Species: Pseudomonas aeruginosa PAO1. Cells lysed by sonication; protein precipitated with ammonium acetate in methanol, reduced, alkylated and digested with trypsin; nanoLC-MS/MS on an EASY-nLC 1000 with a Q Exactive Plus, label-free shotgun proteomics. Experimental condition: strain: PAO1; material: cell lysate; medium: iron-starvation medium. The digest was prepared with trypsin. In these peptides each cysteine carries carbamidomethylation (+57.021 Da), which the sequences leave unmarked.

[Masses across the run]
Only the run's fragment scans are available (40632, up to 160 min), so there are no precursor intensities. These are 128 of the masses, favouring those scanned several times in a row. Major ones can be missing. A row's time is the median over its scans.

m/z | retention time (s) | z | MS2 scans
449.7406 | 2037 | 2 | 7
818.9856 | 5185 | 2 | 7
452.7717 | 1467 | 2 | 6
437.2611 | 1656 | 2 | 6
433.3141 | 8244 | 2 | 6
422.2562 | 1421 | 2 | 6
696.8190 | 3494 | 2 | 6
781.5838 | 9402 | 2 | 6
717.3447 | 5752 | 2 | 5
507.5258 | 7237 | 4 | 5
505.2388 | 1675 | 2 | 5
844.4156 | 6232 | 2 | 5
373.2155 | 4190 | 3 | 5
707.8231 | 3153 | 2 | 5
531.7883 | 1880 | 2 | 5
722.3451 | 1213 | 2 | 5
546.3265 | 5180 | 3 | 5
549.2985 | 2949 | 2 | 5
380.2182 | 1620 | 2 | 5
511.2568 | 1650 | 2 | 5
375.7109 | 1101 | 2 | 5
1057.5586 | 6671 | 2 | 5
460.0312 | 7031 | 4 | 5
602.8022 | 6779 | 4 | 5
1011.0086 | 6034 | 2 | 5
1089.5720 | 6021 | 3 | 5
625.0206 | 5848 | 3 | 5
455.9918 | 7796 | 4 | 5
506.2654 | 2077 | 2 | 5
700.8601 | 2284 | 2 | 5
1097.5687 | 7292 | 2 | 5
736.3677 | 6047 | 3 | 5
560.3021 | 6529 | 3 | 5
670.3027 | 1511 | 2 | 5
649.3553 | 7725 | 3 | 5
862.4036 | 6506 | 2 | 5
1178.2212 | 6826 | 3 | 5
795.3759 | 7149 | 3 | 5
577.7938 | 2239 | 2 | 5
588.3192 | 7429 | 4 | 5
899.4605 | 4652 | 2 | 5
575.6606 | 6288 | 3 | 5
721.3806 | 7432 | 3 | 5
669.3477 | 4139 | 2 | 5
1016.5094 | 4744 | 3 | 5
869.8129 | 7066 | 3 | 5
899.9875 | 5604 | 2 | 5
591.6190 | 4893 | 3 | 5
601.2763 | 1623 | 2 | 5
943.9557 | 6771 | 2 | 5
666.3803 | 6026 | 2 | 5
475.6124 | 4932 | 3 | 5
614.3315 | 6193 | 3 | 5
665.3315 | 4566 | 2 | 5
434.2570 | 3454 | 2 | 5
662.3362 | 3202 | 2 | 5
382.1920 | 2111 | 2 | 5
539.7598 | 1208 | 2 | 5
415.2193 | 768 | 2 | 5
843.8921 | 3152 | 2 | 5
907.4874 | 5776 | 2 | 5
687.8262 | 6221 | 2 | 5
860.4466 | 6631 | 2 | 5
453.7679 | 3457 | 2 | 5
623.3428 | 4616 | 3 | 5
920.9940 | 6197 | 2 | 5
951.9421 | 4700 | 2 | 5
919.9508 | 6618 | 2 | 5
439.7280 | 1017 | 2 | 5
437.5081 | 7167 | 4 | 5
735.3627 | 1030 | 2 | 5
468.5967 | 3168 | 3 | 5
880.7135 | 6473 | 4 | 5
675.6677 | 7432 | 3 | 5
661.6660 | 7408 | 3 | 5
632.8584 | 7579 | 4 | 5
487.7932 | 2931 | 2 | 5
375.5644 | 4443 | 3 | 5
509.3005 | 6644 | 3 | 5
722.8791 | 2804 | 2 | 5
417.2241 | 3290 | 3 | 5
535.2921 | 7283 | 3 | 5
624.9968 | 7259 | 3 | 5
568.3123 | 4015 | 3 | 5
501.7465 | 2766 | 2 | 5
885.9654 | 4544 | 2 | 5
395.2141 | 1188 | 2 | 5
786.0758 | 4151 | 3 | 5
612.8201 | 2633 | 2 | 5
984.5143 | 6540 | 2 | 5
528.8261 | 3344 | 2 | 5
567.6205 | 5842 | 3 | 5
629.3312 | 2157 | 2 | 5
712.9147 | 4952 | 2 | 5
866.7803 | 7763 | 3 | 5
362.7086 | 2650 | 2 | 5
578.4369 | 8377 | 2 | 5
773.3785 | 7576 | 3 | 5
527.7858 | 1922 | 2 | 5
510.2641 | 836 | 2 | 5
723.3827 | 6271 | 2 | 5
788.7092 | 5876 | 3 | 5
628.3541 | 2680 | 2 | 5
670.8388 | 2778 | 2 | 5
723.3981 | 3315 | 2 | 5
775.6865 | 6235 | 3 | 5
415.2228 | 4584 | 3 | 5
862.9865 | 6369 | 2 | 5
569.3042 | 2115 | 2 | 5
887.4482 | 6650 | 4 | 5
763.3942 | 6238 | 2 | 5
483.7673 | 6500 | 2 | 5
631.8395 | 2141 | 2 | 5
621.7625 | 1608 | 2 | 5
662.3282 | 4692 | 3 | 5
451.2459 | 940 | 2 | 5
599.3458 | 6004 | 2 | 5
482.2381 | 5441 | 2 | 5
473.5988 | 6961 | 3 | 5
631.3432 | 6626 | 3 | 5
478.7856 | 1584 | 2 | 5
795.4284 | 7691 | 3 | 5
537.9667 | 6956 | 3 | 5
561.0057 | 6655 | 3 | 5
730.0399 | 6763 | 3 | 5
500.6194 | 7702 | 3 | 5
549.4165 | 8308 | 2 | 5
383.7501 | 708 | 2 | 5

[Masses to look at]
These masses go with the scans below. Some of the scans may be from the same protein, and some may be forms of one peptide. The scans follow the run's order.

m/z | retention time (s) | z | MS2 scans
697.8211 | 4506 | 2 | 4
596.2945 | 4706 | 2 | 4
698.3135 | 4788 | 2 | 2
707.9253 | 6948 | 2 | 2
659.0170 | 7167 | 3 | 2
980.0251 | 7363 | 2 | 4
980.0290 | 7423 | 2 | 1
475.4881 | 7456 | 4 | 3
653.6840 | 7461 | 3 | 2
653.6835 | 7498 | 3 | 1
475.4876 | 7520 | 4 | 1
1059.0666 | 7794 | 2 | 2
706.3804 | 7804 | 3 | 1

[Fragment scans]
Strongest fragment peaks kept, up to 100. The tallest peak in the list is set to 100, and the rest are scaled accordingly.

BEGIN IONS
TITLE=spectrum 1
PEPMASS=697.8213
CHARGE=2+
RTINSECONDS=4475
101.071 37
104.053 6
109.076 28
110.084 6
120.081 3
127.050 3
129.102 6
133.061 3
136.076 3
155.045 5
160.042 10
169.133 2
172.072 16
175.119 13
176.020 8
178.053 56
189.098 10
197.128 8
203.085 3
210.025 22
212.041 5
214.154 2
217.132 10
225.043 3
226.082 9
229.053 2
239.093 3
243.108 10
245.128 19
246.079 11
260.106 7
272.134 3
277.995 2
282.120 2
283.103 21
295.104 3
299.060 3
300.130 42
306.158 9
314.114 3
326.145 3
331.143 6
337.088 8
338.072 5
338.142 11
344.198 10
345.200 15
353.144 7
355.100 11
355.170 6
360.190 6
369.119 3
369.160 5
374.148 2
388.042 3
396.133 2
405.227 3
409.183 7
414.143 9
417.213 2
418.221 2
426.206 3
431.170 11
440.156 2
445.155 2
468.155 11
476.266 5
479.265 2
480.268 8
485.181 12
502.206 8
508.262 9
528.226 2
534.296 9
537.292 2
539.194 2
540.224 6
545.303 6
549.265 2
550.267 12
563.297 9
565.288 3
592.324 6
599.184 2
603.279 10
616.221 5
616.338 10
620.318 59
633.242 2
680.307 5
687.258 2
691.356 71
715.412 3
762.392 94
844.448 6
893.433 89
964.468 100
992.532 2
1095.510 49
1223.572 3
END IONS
Fragment assignments: 101.071 imm Q, 104.053 imm M, 155.045 b2-NH3+, 172.072 b2+, 175.119 y1+, 203.085 int(MA), 243.108 int(NQ), 260.106 int(QM), 272.134 a3+, 282.120 b3-H2O+, 283.103 b3-NH3+, 300.130 b3+, 306.158 y2+, 331.143 int(QMA), 374.148 int(NQM), 405.227 y3+, 414.143 b4-NH3+, 431.170 b4+, 476.266 y4+, 485.181 b5-NH3+, 502.206 b5+, 563.297 y5+, 603.279 y12-H2O++, 616.221 b6-NH3+, 620.318 y6+, 633.242 b6+, 687.258 b7-NH3+, 691.356 y7+, 762.392 y8+, 893.433 y9+, 964.468 y10+, 1095.510 y11+, 1223.572 y12+
Candidates: {"GNQMAMAAGSAVMR": 0.99}
Source protein: L-2,4-diaminobutyrate:2-ketoglutarate 4-aminotransferase, PvdH (pvdH, Q9I168)

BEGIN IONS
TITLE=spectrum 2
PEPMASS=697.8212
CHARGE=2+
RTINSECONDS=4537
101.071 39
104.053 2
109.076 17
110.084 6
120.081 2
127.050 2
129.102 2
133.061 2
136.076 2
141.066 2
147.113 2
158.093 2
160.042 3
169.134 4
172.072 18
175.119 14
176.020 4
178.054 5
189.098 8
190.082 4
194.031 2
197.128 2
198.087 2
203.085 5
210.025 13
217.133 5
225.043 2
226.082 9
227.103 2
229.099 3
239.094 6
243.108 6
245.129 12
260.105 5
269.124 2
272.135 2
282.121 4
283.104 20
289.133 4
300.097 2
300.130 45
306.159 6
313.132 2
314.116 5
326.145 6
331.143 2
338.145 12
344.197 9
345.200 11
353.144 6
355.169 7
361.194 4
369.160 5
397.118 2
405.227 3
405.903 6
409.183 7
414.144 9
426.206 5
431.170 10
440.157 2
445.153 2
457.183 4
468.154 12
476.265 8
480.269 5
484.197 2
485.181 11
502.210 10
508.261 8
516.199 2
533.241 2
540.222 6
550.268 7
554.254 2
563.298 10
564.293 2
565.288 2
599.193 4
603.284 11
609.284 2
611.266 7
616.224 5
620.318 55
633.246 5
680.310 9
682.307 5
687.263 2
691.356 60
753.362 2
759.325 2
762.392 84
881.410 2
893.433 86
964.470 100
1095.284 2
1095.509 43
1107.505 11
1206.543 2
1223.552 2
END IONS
The same precursor as scan 1. The peaks in common include that scan's y4+, y5+, y6+, y7+, y8+, y9+, y10+ and y11+.
Fragment assignments: 101.071 imm Q, 104.053 imm M, 158.093 y1-NH3+, 172.072 b2+, 175.119 y1+, 203.085 int(MA), 243.108 int(NQ), 260.105 int(QM), 272.135 a3+, 282.121 b3-H2O+, 283.104 b3-NH3+, 289.133 y2-NH3+, 300.130 b3+, 306.159 y2+, 331.143 int(QMA), 405.227 y3+, 414.144 b4-NH3+, 431.170 b4+, 476.265 y4+, 484.197 b5-H2O+, 485.181 b5-NH3+, 502.210 b5+, 563.298 y5+, 616.224 b6-NH3+, 620.318 y6+, 633.246 b6+, 687.263 b7-NH3+, 691.356 y7+, 762.392 y8+, 893.433 y9+, 964.470 y10+, 1095.509 y11+, 1206.543 y12-NH3+
Candidates: {"GNQMAMAAGSAVMR": 0.99}
Source protein: L-2,4-diaminobutyrate:2-ketoglutarate 4-aminotransferase, PvdH (pvdH, Q9I168)

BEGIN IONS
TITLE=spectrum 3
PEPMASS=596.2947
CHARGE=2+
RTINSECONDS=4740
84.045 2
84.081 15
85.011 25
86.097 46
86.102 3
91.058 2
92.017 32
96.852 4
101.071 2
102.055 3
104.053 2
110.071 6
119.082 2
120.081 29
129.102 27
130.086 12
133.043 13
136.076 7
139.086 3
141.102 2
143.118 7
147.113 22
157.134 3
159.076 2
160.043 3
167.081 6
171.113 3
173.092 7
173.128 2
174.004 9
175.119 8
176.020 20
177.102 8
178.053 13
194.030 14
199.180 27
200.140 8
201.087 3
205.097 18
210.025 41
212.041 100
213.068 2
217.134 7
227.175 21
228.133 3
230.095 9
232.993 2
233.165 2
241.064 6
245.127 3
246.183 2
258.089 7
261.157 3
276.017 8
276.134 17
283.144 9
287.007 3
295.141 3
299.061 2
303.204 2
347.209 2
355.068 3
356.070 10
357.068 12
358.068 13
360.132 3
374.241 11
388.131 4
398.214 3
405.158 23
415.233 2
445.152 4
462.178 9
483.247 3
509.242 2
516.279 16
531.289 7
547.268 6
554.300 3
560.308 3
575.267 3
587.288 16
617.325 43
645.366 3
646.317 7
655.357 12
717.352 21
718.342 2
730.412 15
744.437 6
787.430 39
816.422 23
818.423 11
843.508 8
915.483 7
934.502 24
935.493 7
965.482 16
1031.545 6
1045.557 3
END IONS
Fragment assignments: 84.045 imm E-H2O, 84.081 imm K-NH3, 86.097 imm L/I, 102.055 imm E, 120.081 imm F, 129.102 y1-H2O+, 130.086 y1-NH3+, 133.043 a1+, 147.113 y1+, 228.133 int(GLG), 230.095 a2+, 246.183 y2+, 258.089 b2+, 303.204 y3+, 374.241 y4+, 405.158 b3+, 415.233 int(PFGL), 462.178 b4+, 516.279 y11++, 547.268 a5+, 560.308 y6+, 575.267 b5+, 587.288 precursor-H2O++, 617.325 y7+, 730.412 y8+, 787.430 y9+, 934.502 y10+, 1031.545 y11+
Candidates: {"CPFGLGGEAGVK": 0.99}
Source protein: L-2,4-diaminobutyrate:2-ketoglutarate 4-aminotransferase, PvdH (pvdH, Q9I168)

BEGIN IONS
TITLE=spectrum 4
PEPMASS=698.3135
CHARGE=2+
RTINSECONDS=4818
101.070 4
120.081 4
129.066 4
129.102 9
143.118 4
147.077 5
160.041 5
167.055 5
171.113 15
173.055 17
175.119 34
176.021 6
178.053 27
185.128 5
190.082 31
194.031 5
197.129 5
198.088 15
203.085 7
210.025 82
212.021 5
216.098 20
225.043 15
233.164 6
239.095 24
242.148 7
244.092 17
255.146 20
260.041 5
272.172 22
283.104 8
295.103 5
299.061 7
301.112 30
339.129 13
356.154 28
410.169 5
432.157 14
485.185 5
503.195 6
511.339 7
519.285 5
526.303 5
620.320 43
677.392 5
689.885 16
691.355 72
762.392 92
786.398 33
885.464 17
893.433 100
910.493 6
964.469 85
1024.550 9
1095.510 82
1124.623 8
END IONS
Against scan 1, the neutral mass is about 0.98 Da heavier. The peaks in common include scan 1's y1+, y6+, y7+, y8+, y9+, y10+ and y11+. Moved by the same mass: scan 1's b2+ to 173.055, b3+ to 301.112, b4+ to 432.157, b5+ to 503.195.
Fragment assignments: 101.070 imm Q, 129.066 int(AG), 143.118 int(AV-CO), 171.113 int(AV), 173.055 b2+, 175.119 y1+, 198.088 int(AGS-H2O), 203.085 int(MA), 216.098 int(AGS), 244.092 int(N[+0.9840]Q), 283.104 b3-H2O+, 301.112 b3+, 432.157 b4+, 485.185 b5-H2O+, 503.195 b5+, 620.320 y6+, 691.355 y7+, 762.392 y8+, 893.433 y9+, 964.469 y10+, 1095.510 y11+
Candidates: {"GN[+0.9840]QMAMAAGSAVMR": 0.98}
Source protein: L-2,4-diaminobutyrate:2-ketoglutarate 4-aminotransferase, PvdH (pvdH, Q9I168)

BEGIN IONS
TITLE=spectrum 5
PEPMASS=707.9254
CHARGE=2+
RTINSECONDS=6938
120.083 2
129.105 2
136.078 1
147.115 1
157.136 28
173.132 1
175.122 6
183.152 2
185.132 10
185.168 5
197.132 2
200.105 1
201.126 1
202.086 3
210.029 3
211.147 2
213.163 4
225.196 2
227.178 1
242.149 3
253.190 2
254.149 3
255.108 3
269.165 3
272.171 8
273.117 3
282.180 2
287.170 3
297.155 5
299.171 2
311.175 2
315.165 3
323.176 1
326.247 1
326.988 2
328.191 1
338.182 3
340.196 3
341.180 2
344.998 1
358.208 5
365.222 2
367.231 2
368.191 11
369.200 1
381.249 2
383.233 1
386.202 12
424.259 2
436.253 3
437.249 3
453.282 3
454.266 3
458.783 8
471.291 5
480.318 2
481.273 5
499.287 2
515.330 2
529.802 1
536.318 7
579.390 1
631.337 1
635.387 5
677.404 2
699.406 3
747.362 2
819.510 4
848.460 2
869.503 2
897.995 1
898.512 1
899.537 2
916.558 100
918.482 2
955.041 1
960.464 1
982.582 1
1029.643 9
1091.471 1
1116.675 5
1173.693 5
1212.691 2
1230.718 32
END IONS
Fragment assignments: 242.149 b3+, 282.180 int(PLA), 299.171 b4+, 315.165 int(IGGS), 338.182 y2+, 358.208 a5+, 368.191 b5-H2O+, 381.249 int(PLAV), 386.202 b5+, 437.249 y3+, 458.783 y8++, 471.291 a6+, 480.318 int(PLAVV), 481.273 b6-H2O+, 499.287 b6+, 515.330 y9++, 536.318 y4+, 635.387 y5+, 699.406 precursor-NH3++, 819.510 y7+, 899.537 y8-NH3+, 916.558 y8+, 1029.643 y9+, 1116.675 y10+, 1173.693 y11+, 1230.718 y12+
Candidates: {"AIGGSLPLAVVVYR": 0.99}
Source protein: L-2,4-diaminobutyrate:2-ketoglutarate 4-aminotransferase, PvdH (pvdH, Q9I168)

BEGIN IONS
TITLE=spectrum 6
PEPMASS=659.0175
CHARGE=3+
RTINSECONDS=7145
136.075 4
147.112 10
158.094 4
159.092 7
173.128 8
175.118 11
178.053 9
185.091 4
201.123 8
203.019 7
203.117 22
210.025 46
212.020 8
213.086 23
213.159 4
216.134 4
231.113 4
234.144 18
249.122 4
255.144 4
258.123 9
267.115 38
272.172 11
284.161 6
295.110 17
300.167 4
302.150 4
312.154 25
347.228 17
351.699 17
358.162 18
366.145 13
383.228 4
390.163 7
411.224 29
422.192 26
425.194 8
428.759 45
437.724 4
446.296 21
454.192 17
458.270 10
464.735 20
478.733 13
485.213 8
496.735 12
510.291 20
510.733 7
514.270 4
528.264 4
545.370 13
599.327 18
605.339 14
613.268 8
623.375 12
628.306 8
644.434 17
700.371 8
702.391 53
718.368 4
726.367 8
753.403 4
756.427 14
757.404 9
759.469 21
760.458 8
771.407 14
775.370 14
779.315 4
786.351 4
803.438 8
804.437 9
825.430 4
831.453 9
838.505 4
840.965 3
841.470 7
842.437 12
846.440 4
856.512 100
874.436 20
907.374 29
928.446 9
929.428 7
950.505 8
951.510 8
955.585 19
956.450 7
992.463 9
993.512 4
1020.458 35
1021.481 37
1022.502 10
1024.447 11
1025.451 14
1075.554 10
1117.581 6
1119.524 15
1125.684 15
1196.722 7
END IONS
Fragment assignments: 147.112 y1+, 216.134 y2-H2O+, 231.113 b2-CH4SO+, 234.144 y2+, 267.115 a2+, 295.110 b2+, 302.150 b3-CH4SO+, 312.154 int(VPD), 347.228 y3+, 366.145 b3+, 390.163 b6++, 411.224 int(VPDV), 428.759 y8++, 446.296 y4+, 454.192 b8++, 485.213 int(AFEH), 510.291 int(PDVVV), 510.733 b9++, 545.370 y5+, 623.375 int(PDVVVL), 644.434 y6+, 779.315 b6+, 786.351 b7-CH4SO+, 838.505 y8-H2O+, 840.965 y16++, 856.512 y8+, 907.374 b8+, 955.585 y9+, 992.463 a9+, 1020.458 b9+, 1119.524 b10+, 1125.684 y11+, 1196.722 y12+
Candidates: {"M[+15.9949]FAFEHAGIVPDVVVLSK": 0.99}
Source protein: L-2,4-diaminobutyrate:2-ketoglutarate 4-aminotransferase, PvdH (pvdH, Q9I168)

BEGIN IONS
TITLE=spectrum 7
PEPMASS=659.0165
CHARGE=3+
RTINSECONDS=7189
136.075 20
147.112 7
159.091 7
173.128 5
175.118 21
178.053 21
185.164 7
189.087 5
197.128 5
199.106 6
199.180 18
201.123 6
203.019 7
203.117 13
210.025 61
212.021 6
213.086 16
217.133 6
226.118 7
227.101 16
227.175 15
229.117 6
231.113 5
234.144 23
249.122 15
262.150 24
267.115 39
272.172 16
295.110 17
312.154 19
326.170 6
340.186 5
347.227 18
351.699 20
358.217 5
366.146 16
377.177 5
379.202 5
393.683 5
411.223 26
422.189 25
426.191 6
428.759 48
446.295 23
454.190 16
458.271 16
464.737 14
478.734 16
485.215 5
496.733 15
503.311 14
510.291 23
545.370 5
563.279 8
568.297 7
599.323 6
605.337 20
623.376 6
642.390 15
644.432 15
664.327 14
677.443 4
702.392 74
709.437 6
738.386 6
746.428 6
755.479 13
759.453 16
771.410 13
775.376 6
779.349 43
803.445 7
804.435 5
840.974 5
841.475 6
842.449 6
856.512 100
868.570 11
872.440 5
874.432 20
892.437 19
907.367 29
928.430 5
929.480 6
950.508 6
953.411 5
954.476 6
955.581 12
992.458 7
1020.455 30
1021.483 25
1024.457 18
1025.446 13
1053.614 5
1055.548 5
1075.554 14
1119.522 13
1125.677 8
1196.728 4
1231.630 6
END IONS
The same precursor as scan 6. The peaks in common include that scan's y5+, y6+, y8+, y8++, y9+, y11+, y12+ and y16++.
Fragment assignments: 147.112 y1+, 231.113 b2-CH4SO+, 234.144 y2+, 267.115 a2+, 295.110 b2+, 312.154 int(VPD), 347.227 y3+, 366.146 b3+, 411.223 int(VPDV), 428.759 y8++, 446.295 y4+, 454.190 b8++, 485.215 int(AFEH), 510.291 int(PDVVV), 545.370 y5+, 623.376 int(PDVVVL), 644.432 y6+, 759.453 y7+, 840.974 y16++, 841.475 y16++ isotope, 856.512 y8+, 907.367 b8+, 955.581 y9+, 992.458 a9+, 1020.455 b9+, 1119.522 b10+, 1125.677 y11+, 1196.728 y12+
Candidates: {"M[+15.9949]FAFEHAGIVPDVVVLSK": 0.99}
Source protein: L-2,4-diaminobutyrate:2-ketoglutarate 4-aminotransferase, PvdH (pvdH, Q9I168)

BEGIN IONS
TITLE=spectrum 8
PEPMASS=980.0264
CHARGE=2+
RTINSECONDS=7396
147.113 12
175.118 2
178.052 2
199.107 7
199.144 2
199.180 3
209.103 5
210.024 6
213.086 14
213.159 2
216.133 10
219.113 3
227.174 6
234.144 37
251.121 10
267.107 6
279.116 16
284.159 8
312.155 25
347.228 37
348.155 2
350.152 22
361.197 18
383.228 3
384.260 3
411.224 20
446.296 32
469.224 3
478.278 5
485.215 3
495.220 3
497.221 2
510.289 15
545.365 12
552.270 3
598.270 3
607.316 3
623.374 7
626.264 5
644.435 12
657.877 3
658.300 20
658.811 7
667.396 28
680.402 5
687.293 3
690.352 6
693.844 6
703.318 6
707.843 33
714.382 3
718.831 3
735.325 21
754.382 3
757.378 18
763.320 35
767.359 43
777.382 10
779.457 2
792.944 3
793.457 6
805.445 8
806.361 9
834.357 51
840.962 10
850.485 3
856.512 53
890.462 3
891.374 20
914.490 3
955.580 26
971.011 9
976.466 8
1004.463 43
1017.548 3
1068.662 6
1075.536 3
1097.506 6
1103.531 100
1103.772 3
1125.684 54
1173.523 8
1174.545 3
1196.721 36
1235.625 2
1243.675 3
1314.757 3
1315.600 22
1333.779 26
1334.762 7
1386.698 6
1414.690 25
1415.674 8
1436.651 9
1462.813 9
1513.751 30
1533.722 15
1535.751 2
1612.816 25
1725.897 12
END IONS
Relative to scan 7, this peptide measures about 15.99 Da lighter. Recurring here: that scan's y4+, y5+, y6+, y8+, y9+, y11+, y12+ and y16++. Shifted by that mass: scan 7's b2+ to 279.116, b3+ to 350.152, b8+ to 891.374, b9+ to 1004.463, b10+ to 1103.531.
Fragment assignments: 147.113 y1+, 199.144 int(VV), 209.103 int(HA), 213.086 int(PD), 213.159 int(IV), 216.133 y2-H2O+, 219.113 int(FA), 234.144 y2+, 251.121 a2+, 267.107 int(EH), 279.116 b2+, 312.155 int(VPD), 347.228 y3+, 348.155 int(AFE), 350.152 b3+, 411.224 int(VPDV), 446.296 y4+, 469.224 a4+, 485.215 int(AFEH), 495.220 int(FAFE), 497.221 b4+, 510.289 int(PDVVV), 545.365 y5+, 552.270 b10++, 598.270 a5+, 623.374 int(PDVVVL), 626.264 b5+, 644.435 y6+, 667.396 y13++, 707.843 b13++, 735.325 a6+, 757.378 b14++, 763.320 b6+, 805.445 y15++, 806.361 a7+, 834.357 b7+, 840.962 y16++, 856.512 y8+, 891.374 b8+, 955.580 y9+, 971.011 precursor-H2O++, 976.466 a9+, 1004.463 b9+, 1068.662 y10+, 1075.536 a10+, 1103.531 b10+, 1125.684 y11+, 1196.721 y12+, 1315.600 b12+, 1333.779 y13+, 1414.690 b13+, 1462.813 y14+, 1513.751 b14+, 1612.816 b15+, 1725.897 b16+
Candidates: {"MFAFEHAGIVPDVVVLSK": 0.99}
Source protein: L-2,4-diaminobutyrate:2-ketoglutarate 4-aminotransferase, PvdH (pvdH, Q9I168)

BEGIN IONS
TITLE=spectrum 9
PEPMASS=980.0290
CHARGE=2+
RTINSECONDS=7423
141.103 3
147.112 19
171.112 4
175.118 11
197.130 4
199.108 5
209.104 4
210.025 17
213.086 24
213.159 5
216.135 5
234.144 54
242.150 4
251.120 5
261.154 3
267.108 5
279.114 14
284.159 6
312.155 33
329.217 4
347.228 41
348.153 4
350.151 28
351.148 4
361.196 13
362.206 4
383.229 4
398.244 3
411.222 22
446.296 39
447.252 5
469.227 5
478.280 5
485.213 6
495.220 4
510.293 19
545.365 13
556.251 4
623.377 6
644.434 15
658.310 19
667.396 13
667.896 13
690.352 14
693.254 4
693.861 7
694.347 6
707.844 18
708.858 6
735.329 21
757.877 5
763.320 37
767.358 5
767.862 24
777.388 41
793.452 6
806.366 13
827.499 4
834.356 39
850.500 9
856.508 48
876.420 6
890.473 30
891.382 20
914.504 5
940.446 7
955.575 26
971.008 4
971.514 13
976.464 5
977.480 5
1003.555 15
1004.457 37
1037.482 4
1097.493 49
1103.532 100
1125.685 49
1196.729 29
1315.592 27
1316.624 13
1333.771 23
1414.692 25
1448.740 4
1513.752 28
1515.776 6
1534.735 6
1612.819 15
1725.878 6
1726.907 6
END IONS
The same precursor as scan 8 and at about the same time. Recurring here: that scan's y5+, y6+, y8+, y9+, y11+, y12+, y13+ and y13++.
Fragment assignments: 147.112 y1+, 171.112 int(GI), 197.130 int(VP), 209.104 int(HA), 213.086 int(PD), 213.159 int(IV), 216.135 y2-H2O+, 234.144 y2+, 242.150 int(AGI), 251.120 a2+, 267.108 int(EH), 279.114 b2+, 312.155 int(VPD), 329.217 y3-H2O+, 347.228 y3+, 348.153 int(AFE), 350.151 b3+, 411.222 int(VPDV), 446.296 y4+, 485.213 int(AFEH), 495.220 int(FAFE), 510.293 int(PDVVV), 545.365 y5+, 623.377 int(PDVVVL), 644.434 y6+, 658.310 b12++, 667.396 y13++, 667.896 y13++ isotope, 707.844 b13++, 735.329 a6+, 763.320 b6+, 806.366 a7+, 834.356 b7+, 856.508 y8+, 891.382 b8+, 914.504 y17++, 955.575 y9+, 971.008 precursor-H2O++, 971.514 precursor-NH3++, 976.464 a9+, 1004.457 b9+, 1103.532 b10+, 1125.685 y11+, 1196.729 y12+, 1315.592 b12+, 1333.771 y13+, 1414.692 b13+, 1513.752 b14+, 1612.819 b15+, 1725.878 b16+
Candidates: {"MFAFEHAGIVPDVVVLSK": 0.99}
Source protein: L-2,4-diaminobutyrate:2-ketoglutarate 4-aminotransferase, PvdH (pvdH, Q9I168)

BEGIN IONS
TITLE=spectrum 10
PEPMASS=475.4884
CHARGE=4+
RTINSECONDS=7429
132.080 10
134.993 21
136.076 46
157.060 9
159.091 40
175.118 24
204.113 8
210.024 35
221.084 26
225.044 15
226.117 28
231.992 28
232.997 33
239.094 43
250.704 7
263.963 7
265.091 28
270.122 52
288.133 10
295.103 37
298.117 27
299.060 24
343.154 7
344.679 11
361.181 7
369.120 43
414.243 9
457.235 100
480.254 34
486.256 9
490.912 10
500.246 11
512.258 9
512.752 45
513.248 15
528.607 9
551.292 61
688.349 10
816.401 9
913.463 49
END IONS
Fragment assignments: 159.091 imm W, 175.118 y1+, 226.117 int(QP), 288.133 a2+, 298.117 b2-H2O+, 344.679 y6++, 457.235 y9++, 480.254 y4+, 490.912 y13+++, 512.258 y10-H2O++, 512.752 y10-NH3++, 528.607 y14+++, 551.292 y5+, 688.349 y6+, 816.401 y8+, 913.463 y9+
Candidates: {"EWLDKWQPGAHAGTFR": 0.99}
Source protein: L-2,4-diaminobutyrate:2-ketoglutarate 4-aminotransferase, PvdH (pvdH, Q9I168)

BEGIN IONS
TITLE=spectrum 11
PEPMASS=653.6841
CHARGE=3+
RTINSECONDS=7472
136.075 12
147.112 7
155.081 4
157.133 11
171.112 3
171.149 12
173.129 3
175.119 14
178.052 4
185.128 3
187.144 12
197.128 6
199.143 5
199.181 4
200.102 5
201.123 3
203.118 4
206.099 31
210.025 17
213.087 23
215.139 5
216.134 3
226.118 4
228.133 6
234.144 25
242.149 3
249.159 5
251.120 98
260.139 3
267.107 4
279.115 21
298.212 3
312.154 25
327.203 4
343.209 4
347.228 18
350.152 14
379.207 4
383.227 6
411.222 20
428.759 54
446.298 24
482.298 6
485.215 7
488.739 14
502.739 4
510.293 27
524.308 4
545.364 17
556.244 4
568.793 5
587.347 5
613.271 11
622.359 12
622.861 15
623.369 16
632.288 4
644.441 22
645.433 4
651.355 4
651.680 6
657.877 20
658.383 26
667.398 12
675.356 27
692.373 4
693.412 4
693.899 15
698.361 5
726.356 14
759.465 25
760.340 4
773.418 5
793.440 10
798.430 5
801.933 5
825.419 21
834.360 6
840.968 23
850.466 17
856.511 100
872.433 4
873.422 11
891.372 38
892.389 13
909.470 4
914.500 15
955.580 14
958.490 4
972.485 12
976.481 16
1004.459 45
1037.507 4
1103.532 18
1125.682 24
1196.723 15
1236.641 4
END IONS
The same neutral mass as scan 8, at another charge. The peaks in common include that scan's y4+, y5+, y8+, y9+, y11+, y12+, y13++ and y16++.
Fragment assignments: 147.112 y1+, 171.112 int(GI), 171.149 int(VV-CO), 173.129 int(LS-CO), 197.128 int(VP), 199.143 int(VV), 201.123 int(LS), 213.087 int(PD), 215.139 y4-NH3++, 216.134 y2-H2O+, 234.144 y2+, 242.149 int(AGI), 251.120 a2+, 267.107 int(EH), 279.115 b2+, 298.212 int(VVV), 312.154 int(VPD), 347.228 y3+, 350.152 b3+, 379.207 int(HAGI), 411.222 int(VPDV), 428.759 y8++, 446.298 y4+, 485.215 int(AFEH), 502.739 b9++, 510.293 int(PDVVV), 545.364 y5+, 658.383 y13-H2O++, 667.398 y13++, 759.465 y7+, 834.360 b7+, 840.968 y16++, 856.511 y8+, 891.372 b8+, 914.500 y17++, 955.580 y9+, 1004.459 b9+, 1103.532 b10+, 1125.682 y11+, 1196.723 y12+
Candidates: {"MFAFEHAGIVPDVVVLSK": 0.99}
Source protein: L-2,4-diaminobutyrate:2-ketoglutarate 4-aminotransferase, PvdH (pvdH, Q9I168)

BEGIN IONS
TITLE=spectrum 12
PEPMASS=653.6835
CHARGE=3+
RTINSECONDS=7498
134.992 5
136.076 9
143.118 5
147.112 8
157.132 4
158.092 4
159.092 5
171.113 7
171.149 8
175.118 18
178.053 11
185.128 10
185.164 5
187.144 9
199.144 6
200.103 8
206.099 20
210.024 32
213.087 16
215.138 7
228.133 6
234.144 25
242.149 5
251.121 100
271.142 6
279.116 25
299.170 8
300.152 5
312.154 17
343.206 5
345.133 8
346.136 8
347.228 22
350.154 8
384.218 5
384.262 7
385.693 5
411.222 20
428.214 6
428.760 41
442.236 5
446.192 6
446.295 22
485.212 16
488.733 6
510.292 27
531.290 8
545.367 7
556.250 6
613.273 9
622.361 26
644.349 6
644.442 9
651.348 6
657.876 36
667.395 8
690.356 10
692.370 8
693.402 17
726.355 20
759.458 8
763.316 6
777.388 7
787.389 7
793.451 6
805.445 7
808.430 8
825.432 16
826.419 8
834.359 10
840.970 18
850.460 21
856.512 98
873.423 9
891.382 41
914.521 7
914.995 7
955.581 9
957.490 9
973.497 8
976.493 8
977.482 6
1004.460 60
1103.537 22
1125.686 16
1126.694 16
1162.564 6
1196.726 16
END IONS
Same precursor as scan 11 and at about the same time. Recurring here: that scan's y7+, y8+, y8++, y9+, y11+, y12+, y13++ and y16++.
Fragment assignments: 143.118 int(GI-CO), 147.112 y1+, 171.113 int(GI), 171.149 int(VV-CO), 199.144 int(VV), 213.087 int(PD), 215.138 y4-NH3++, 234.144 y2+, 242.149 int(AGI), 251.121 a2+, 279.116 b2+, 312.154 int(VPD), 347.228 y3+, 350.154 b3+, 411.222 int(VPDV), 428.760 y8++, 446.192 b8++, 446.295 y4+, 485.212 int(AFEH), 510.292 int(PDVVV), 545.367 y5+, 644.442 y6+, 667.395 y13++, 759.458 y7+, 763.316 b6+, 805.445 y15++, 834.359 b7+, 840.970 y16++, 856.512 y8+, 891.382 b8+, 955.581 y9+, 1004.460 b9+, 1103.537 b10+, 1125.686 y11+, 1126.694 y11+ isotope, 1196.726 y12+
Candidates: {"MFAFEHAGIVPDVVVLSK": 0.99}
Source protein: L-2,4-diaminobutyrate:2-ketoglutarate 4-aminotransferase, PvdH (pvdH, Q9I168)

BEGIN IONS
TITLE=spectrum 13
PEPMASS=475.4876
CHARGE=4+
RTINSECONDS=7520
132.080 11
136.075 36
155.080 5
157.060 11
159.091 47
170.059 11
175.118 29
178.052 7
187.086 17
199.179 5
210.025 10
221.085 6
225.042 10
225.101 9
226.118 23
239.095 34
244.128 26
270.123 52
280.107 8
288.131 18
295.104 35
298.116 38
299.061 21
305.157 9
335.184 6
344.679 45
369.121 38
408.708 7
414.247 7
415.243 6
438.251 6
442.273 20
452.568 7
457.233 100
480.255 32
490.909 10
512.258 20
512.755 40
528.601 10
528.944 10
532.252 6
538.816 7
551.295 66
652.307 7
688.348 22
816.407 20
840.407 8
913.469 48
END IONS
Same precursor as scan 10, but 2 min later. Shared peaks include scan 10's y5+, y6+, y6++, y8+, y9+, y9++, y13+++ and y14+++.
Fragment assignments: 155.080 int(PG), 159.091 imm W, 175.118 y1+, 226.118 int(QP), 244.128 int(DK), 288.131 a2+, 298.116 b2-H2O+, 305.157 y9+++, 344.679 y6++, 408.708 y8++, 452.568 y12+++, 457.233 y9++, 480.255 y4+, 490.909 y13+++, 512.258 y10-H2O++, 512.755 y10-NH3++, 528.601 y14+++, 551.295 y5+, 688.348 y6+, 816.407 y8+, 840.407 b6-H2O+, 913.469 y9+
Candidates: {"EWLDKWQPGAHAGTFR": 0.99}
Source protein: L-2,4-diaminobutyrate:2-ketoglutarate 4-aminotransferase, PvdH (pvdH, Q9I168)

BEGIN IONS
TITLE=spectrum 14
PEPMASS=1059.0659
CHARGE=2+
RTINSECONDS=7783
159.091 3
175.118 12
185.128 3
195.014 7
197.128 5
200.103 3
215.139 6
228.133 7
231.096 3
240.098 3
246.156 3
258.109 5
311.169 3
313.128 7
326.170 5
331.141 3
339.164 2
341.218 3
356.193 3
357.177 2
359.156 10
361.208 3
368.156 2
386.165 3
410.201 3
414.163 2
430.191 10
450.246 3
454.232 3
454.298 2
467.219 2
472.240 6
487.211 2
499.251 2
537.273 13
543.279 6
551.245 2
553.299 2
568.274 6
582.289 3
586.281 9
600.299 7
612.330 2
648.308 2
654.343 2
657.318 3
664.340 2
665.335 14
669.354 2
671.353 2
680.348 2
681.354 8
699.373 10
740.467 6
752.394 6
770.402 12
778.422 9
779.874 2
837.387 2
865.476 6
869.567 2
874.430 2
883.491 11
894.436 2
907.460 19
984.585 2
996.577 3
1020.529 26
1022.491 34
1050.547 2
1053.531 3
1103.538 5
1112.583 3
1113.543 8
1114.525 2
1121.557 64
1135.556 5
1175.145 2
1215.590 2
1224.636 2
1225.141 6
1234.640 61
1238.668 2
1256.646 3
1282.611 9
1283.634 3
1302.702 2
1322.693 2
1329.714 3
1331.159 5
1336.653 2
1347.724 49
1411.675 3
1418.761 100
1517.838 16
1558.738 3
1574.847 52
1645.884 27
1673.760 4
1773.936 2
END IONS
Fragment assignments: 175.118 y1+, 185.128 int(AL), 197.128 b2-H2O+, 200.103 int(QA), 215.139 b2+, 228.133 int(AGV), 231.096 int(TE), 240.098 int(EQ-H2O), 246.156 y2+, 258.109 int(EQ), 326.170 b3-H2O+, 341.218 int(GVAL), 356.193 int(QAGV), 359.156 int(TEQ), 386.165 int(EQAG), 430.191 int(TEQA), 450.246 y4+, 454.232 b4-H2O+, 472.240 b4+, 537.273 y5+, 543.279 b5+, 582.289 b6-H2O+, 600.299 b6+, 648.308 y6-NH3+, 665.335 y6+, 681.354 b7-H2O+, 699.373 b7+, 752.394 b8-H2O+, 770.402 b8+, 778.422 y7+, 865.476 b9-H2O+, 883.491 b9+, 907.460 y8+, 996.577 b10+, 1022.491 y9+, 1050.547 precursor-NH3++, 1103.538 y10-H2O+, 1121.557 y10+, 1234.640 y11+, 1322.693 b13-NH3+, 1329.714 y12-H2O+, 1347.724 y12+, 1418.761 y13+, 1517.838 y14+, 1574.847 y15+, 1645.884 y16+, 1773.936 y17+
Candidates: {"ITEQAGVALIVDEIQSGFAR": 0.99}
Source protein: L-2,4-diaminobutyrate:2-ketoglutarate 4-aminotransferase, PvdH (pvdH, Q9I168)

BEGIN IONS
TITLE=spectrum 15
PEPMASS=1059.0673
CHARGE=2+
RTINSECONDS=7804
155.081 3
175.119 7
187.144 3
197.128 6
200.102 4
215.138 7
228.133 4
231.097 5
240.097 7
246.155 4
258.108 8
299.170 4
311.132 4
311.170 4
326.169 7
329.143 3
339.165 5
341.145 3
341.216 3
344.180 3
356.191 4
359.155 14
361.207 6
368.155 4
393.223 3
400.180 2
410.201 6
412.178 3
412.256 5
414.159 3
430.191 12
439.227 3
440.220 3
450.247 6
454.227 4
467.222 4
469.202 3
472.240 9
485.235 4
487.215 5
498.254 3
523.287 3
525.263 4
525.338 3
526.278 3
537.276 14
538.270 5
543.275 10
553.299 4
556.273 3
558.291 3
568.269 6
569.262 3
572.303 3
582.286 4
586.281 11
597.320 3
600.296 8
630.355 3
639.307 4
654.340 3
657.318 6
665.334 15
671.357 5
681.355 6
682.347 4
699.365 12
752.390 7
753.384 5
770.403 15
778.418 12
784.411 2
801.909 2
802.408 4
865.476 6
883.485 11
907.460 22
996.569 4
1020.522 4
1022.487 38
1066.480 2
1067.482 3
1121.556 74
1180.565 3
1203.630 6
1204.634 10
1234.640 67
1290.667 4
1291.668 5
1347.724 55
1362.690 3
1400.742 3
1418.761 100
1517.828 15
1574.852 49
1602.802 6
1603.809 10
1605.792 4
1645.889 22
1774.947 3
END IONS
The same precursor as scan 14 and at about the same time. The peaks in common include scan 14's y9+, y10+, y11+, y12+, y13+, y14+, y15+ and y16+.
Fragment assignments: 175.119 y1+, 187.144 a2+, 197.128 b2-H2O+, 200.102 int(QA), 215.138 b2+, 228.133 int(AGV), 231.097 int(TE), 240.097 int(EQ-H2O), 246.155 y2+, 258.108 int(EQ), 299.170 int(AGVA), 311.132 int(EQA-H2O), 326.169 b3-H2O+, 329.143 int(EQA), 341.145 int(TEQ-H2O), 341.216 int(GVAL), 344.180 b3+, 356.191 int(QAGV), 359.155 int(TEQ), 393.223 y3+, 430.191 int(TEQA), 450.247 y4+, 454.227 b4-H2O+, 472.240 b4+, 525.263 b5-H2O+, 537.276 y5+, 543.275 b5+, 572.303 a6+, 582.286 b6-H2O+, 600.296 b6+, 665.334 y6+, 681.355 b7-H2O+, 699.365 b7+, 752.390 b8-H2O+, 770.403 b8+, 778.418 y7+, 865.476 b9-H2O+, 883.485 b9+, 907.460 y8+, 996.569 b10+, 1022.487 y9+, 1121.556 y10+, 1234.640 y11+, 1347.724 y12+, 1400.742 y13-H2O+, 1418.761 y13+, 1517.828 y14+, 1574.852 y15+, 1645.889 y16+
Candidates: {"ITEQAGVALIVDEIQSGFAR": 0.99}
Source protein: L-2,4-diaminobutyrate:2-ketoglutarate 4-aminotransferase, PvdH (pvdH, Q9I168)

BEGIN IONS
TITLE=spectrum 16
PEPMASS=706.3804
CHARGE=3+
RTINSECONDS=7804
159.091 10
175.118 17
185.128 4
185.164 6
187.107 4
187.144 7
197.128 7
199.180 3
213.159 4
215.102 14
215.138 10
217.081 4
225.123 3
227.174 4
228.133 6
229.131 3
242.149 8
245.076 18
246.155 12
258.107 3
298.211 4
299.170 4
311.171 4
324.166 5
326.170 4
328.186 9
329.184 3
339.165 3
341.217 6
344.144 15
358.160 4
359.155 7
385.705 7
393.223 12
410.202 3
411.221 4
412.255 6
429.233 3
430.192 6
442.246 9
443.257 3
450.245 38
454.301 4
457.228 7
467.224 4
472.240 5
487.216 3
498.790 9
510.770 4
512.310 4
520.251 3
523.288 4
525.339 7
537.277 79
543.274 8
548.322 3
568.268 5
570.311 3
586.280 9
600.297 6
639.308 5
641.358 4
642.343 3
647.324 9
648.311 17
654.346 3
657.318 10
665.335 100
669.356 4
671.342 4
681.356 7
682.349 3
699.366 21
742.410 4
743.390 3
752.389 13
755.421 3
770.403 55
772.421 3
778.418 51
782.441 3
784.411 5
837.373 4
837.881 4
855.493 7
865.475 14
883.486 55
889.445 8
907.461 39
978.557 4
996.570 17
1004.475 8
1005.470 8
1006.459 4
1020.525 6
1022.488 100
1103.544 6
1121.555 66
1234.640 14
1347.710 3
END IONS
Same neutral mass as scan 15, at another charge and at about the same time. Shared peaks include scan 15's y4+, y5+, y6+, y7+, y8+, y9+, y10+ and y11+.
Fragment assignments: 175.118 y1+, 185.128 int(AL), 185.164 int(IV-CO), 187.107 int(VD-CO), 187.144 a2+, 197.128 b2-H2O+, 199.180 int(LI-CO), 213.159 int(IV), 215.102 int(VD), 215.138 b2+, 217.081 int(DE-CO), 227.174 int(LI), 228.133 int(AGV), 229.131 y2-NH3+, 242.149 int(IQ), 245.076 int(DE), 246.155 y2+, 258.107 int(EQ), 298.211 int(ALI), 299.170 int(AGVA), 324.166 y6-H2O++, 326.170 b3-H2O+, 328.186 int(IVD), 341.217 int(GVAL), 344.144 int(VDE), 358.160 int(DEI), 359.155 int(TEQ), 393.223 y3+, 430.192 int(TEQA), 450.245 y4+, 457.228 int(IVDE), 472.240 b4+, 520.251 y5-NH3+, 537.277 y5+, 543.274 b5+, 600.297 b6+, 647.324 y6-H2O+, 648.311 y6-NH3+, 665.335 y6+, 681.356 b7-H2O+, 699.366 b7+, 742.410 a8+, 752.389 b8-H2O+, 770.403 b8+, 778.418 y7+, 855.493 a9+, 865.475 b9-H2O+, 883.486 b9+, 889.445 y8-H2O+, 907.461 y8+, 978.557 b10-H2O+, 996.570 b10+, 1004.475 y9-H2O+, 1005.470 y9-NH3+, 1022.488 y9+, 1103.544 y10-H2O+, 1121.555 y10+, 1234.640 y11+
Candidates: {"ITEQAGVALIVDEIQSGFAR": 0.99}
Source protein: L-2,4-diaminobutyrate:2-ketoglutarate 4-aminotransferase, PvdH (pvdH, Q9I168)

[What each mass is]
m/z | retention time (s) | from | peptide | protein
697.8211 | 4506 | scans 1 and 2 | GNQMAMAAGSAVMR | pvdH
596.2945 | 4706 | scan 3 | CPFGLGGEAGVK | pvdH
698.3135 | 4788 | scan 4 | GN[+0.9840]QMAMAAGSAVMR | pvdH
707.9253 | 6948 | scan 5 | AIGGSLPLAVVVYR | pvdH
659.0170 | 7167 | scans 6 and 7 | M[+15.9949]FAFEHAGIVPDVVVLSK | pvdH
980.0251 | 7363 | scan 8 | MFAFEHAGIVPDVVVLSK | pvdH
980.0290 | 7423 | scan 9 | MFAFEHAGIVPDVVVLSK | pvdH
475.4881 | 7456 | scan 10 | EWLDKWQPGAHAGTFR | pvdH
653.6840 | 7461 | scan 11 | MFAFEHAGIVPDVVVLSK | pvdH
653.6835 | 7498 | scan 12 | MFAFEHAGIVPDVVVLSK | pvdH
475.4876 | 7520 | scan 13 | EWLDKWQPGAHAGTFR | pvdH
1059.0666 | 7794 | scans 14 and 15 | ITEQAGVALIVDEIQSGFAR | pvdH
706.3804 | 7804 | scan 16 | ITEQAGVALIVDEIQSGFAR | pvdH

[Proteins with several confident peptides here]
- Scans 1, 2, 3, 4, 5, 6, 7, 8, 9, 10, 11, 12, 13, 14, 15 and 16: 6 peptides of L-2,4-diaminobutyrate:2-ketoglutarate 4-aminotransferase, PvdH (pvdH, Q9I168). These scans cover residues 206-217, 265-284 and 288-349 of its 469 residues.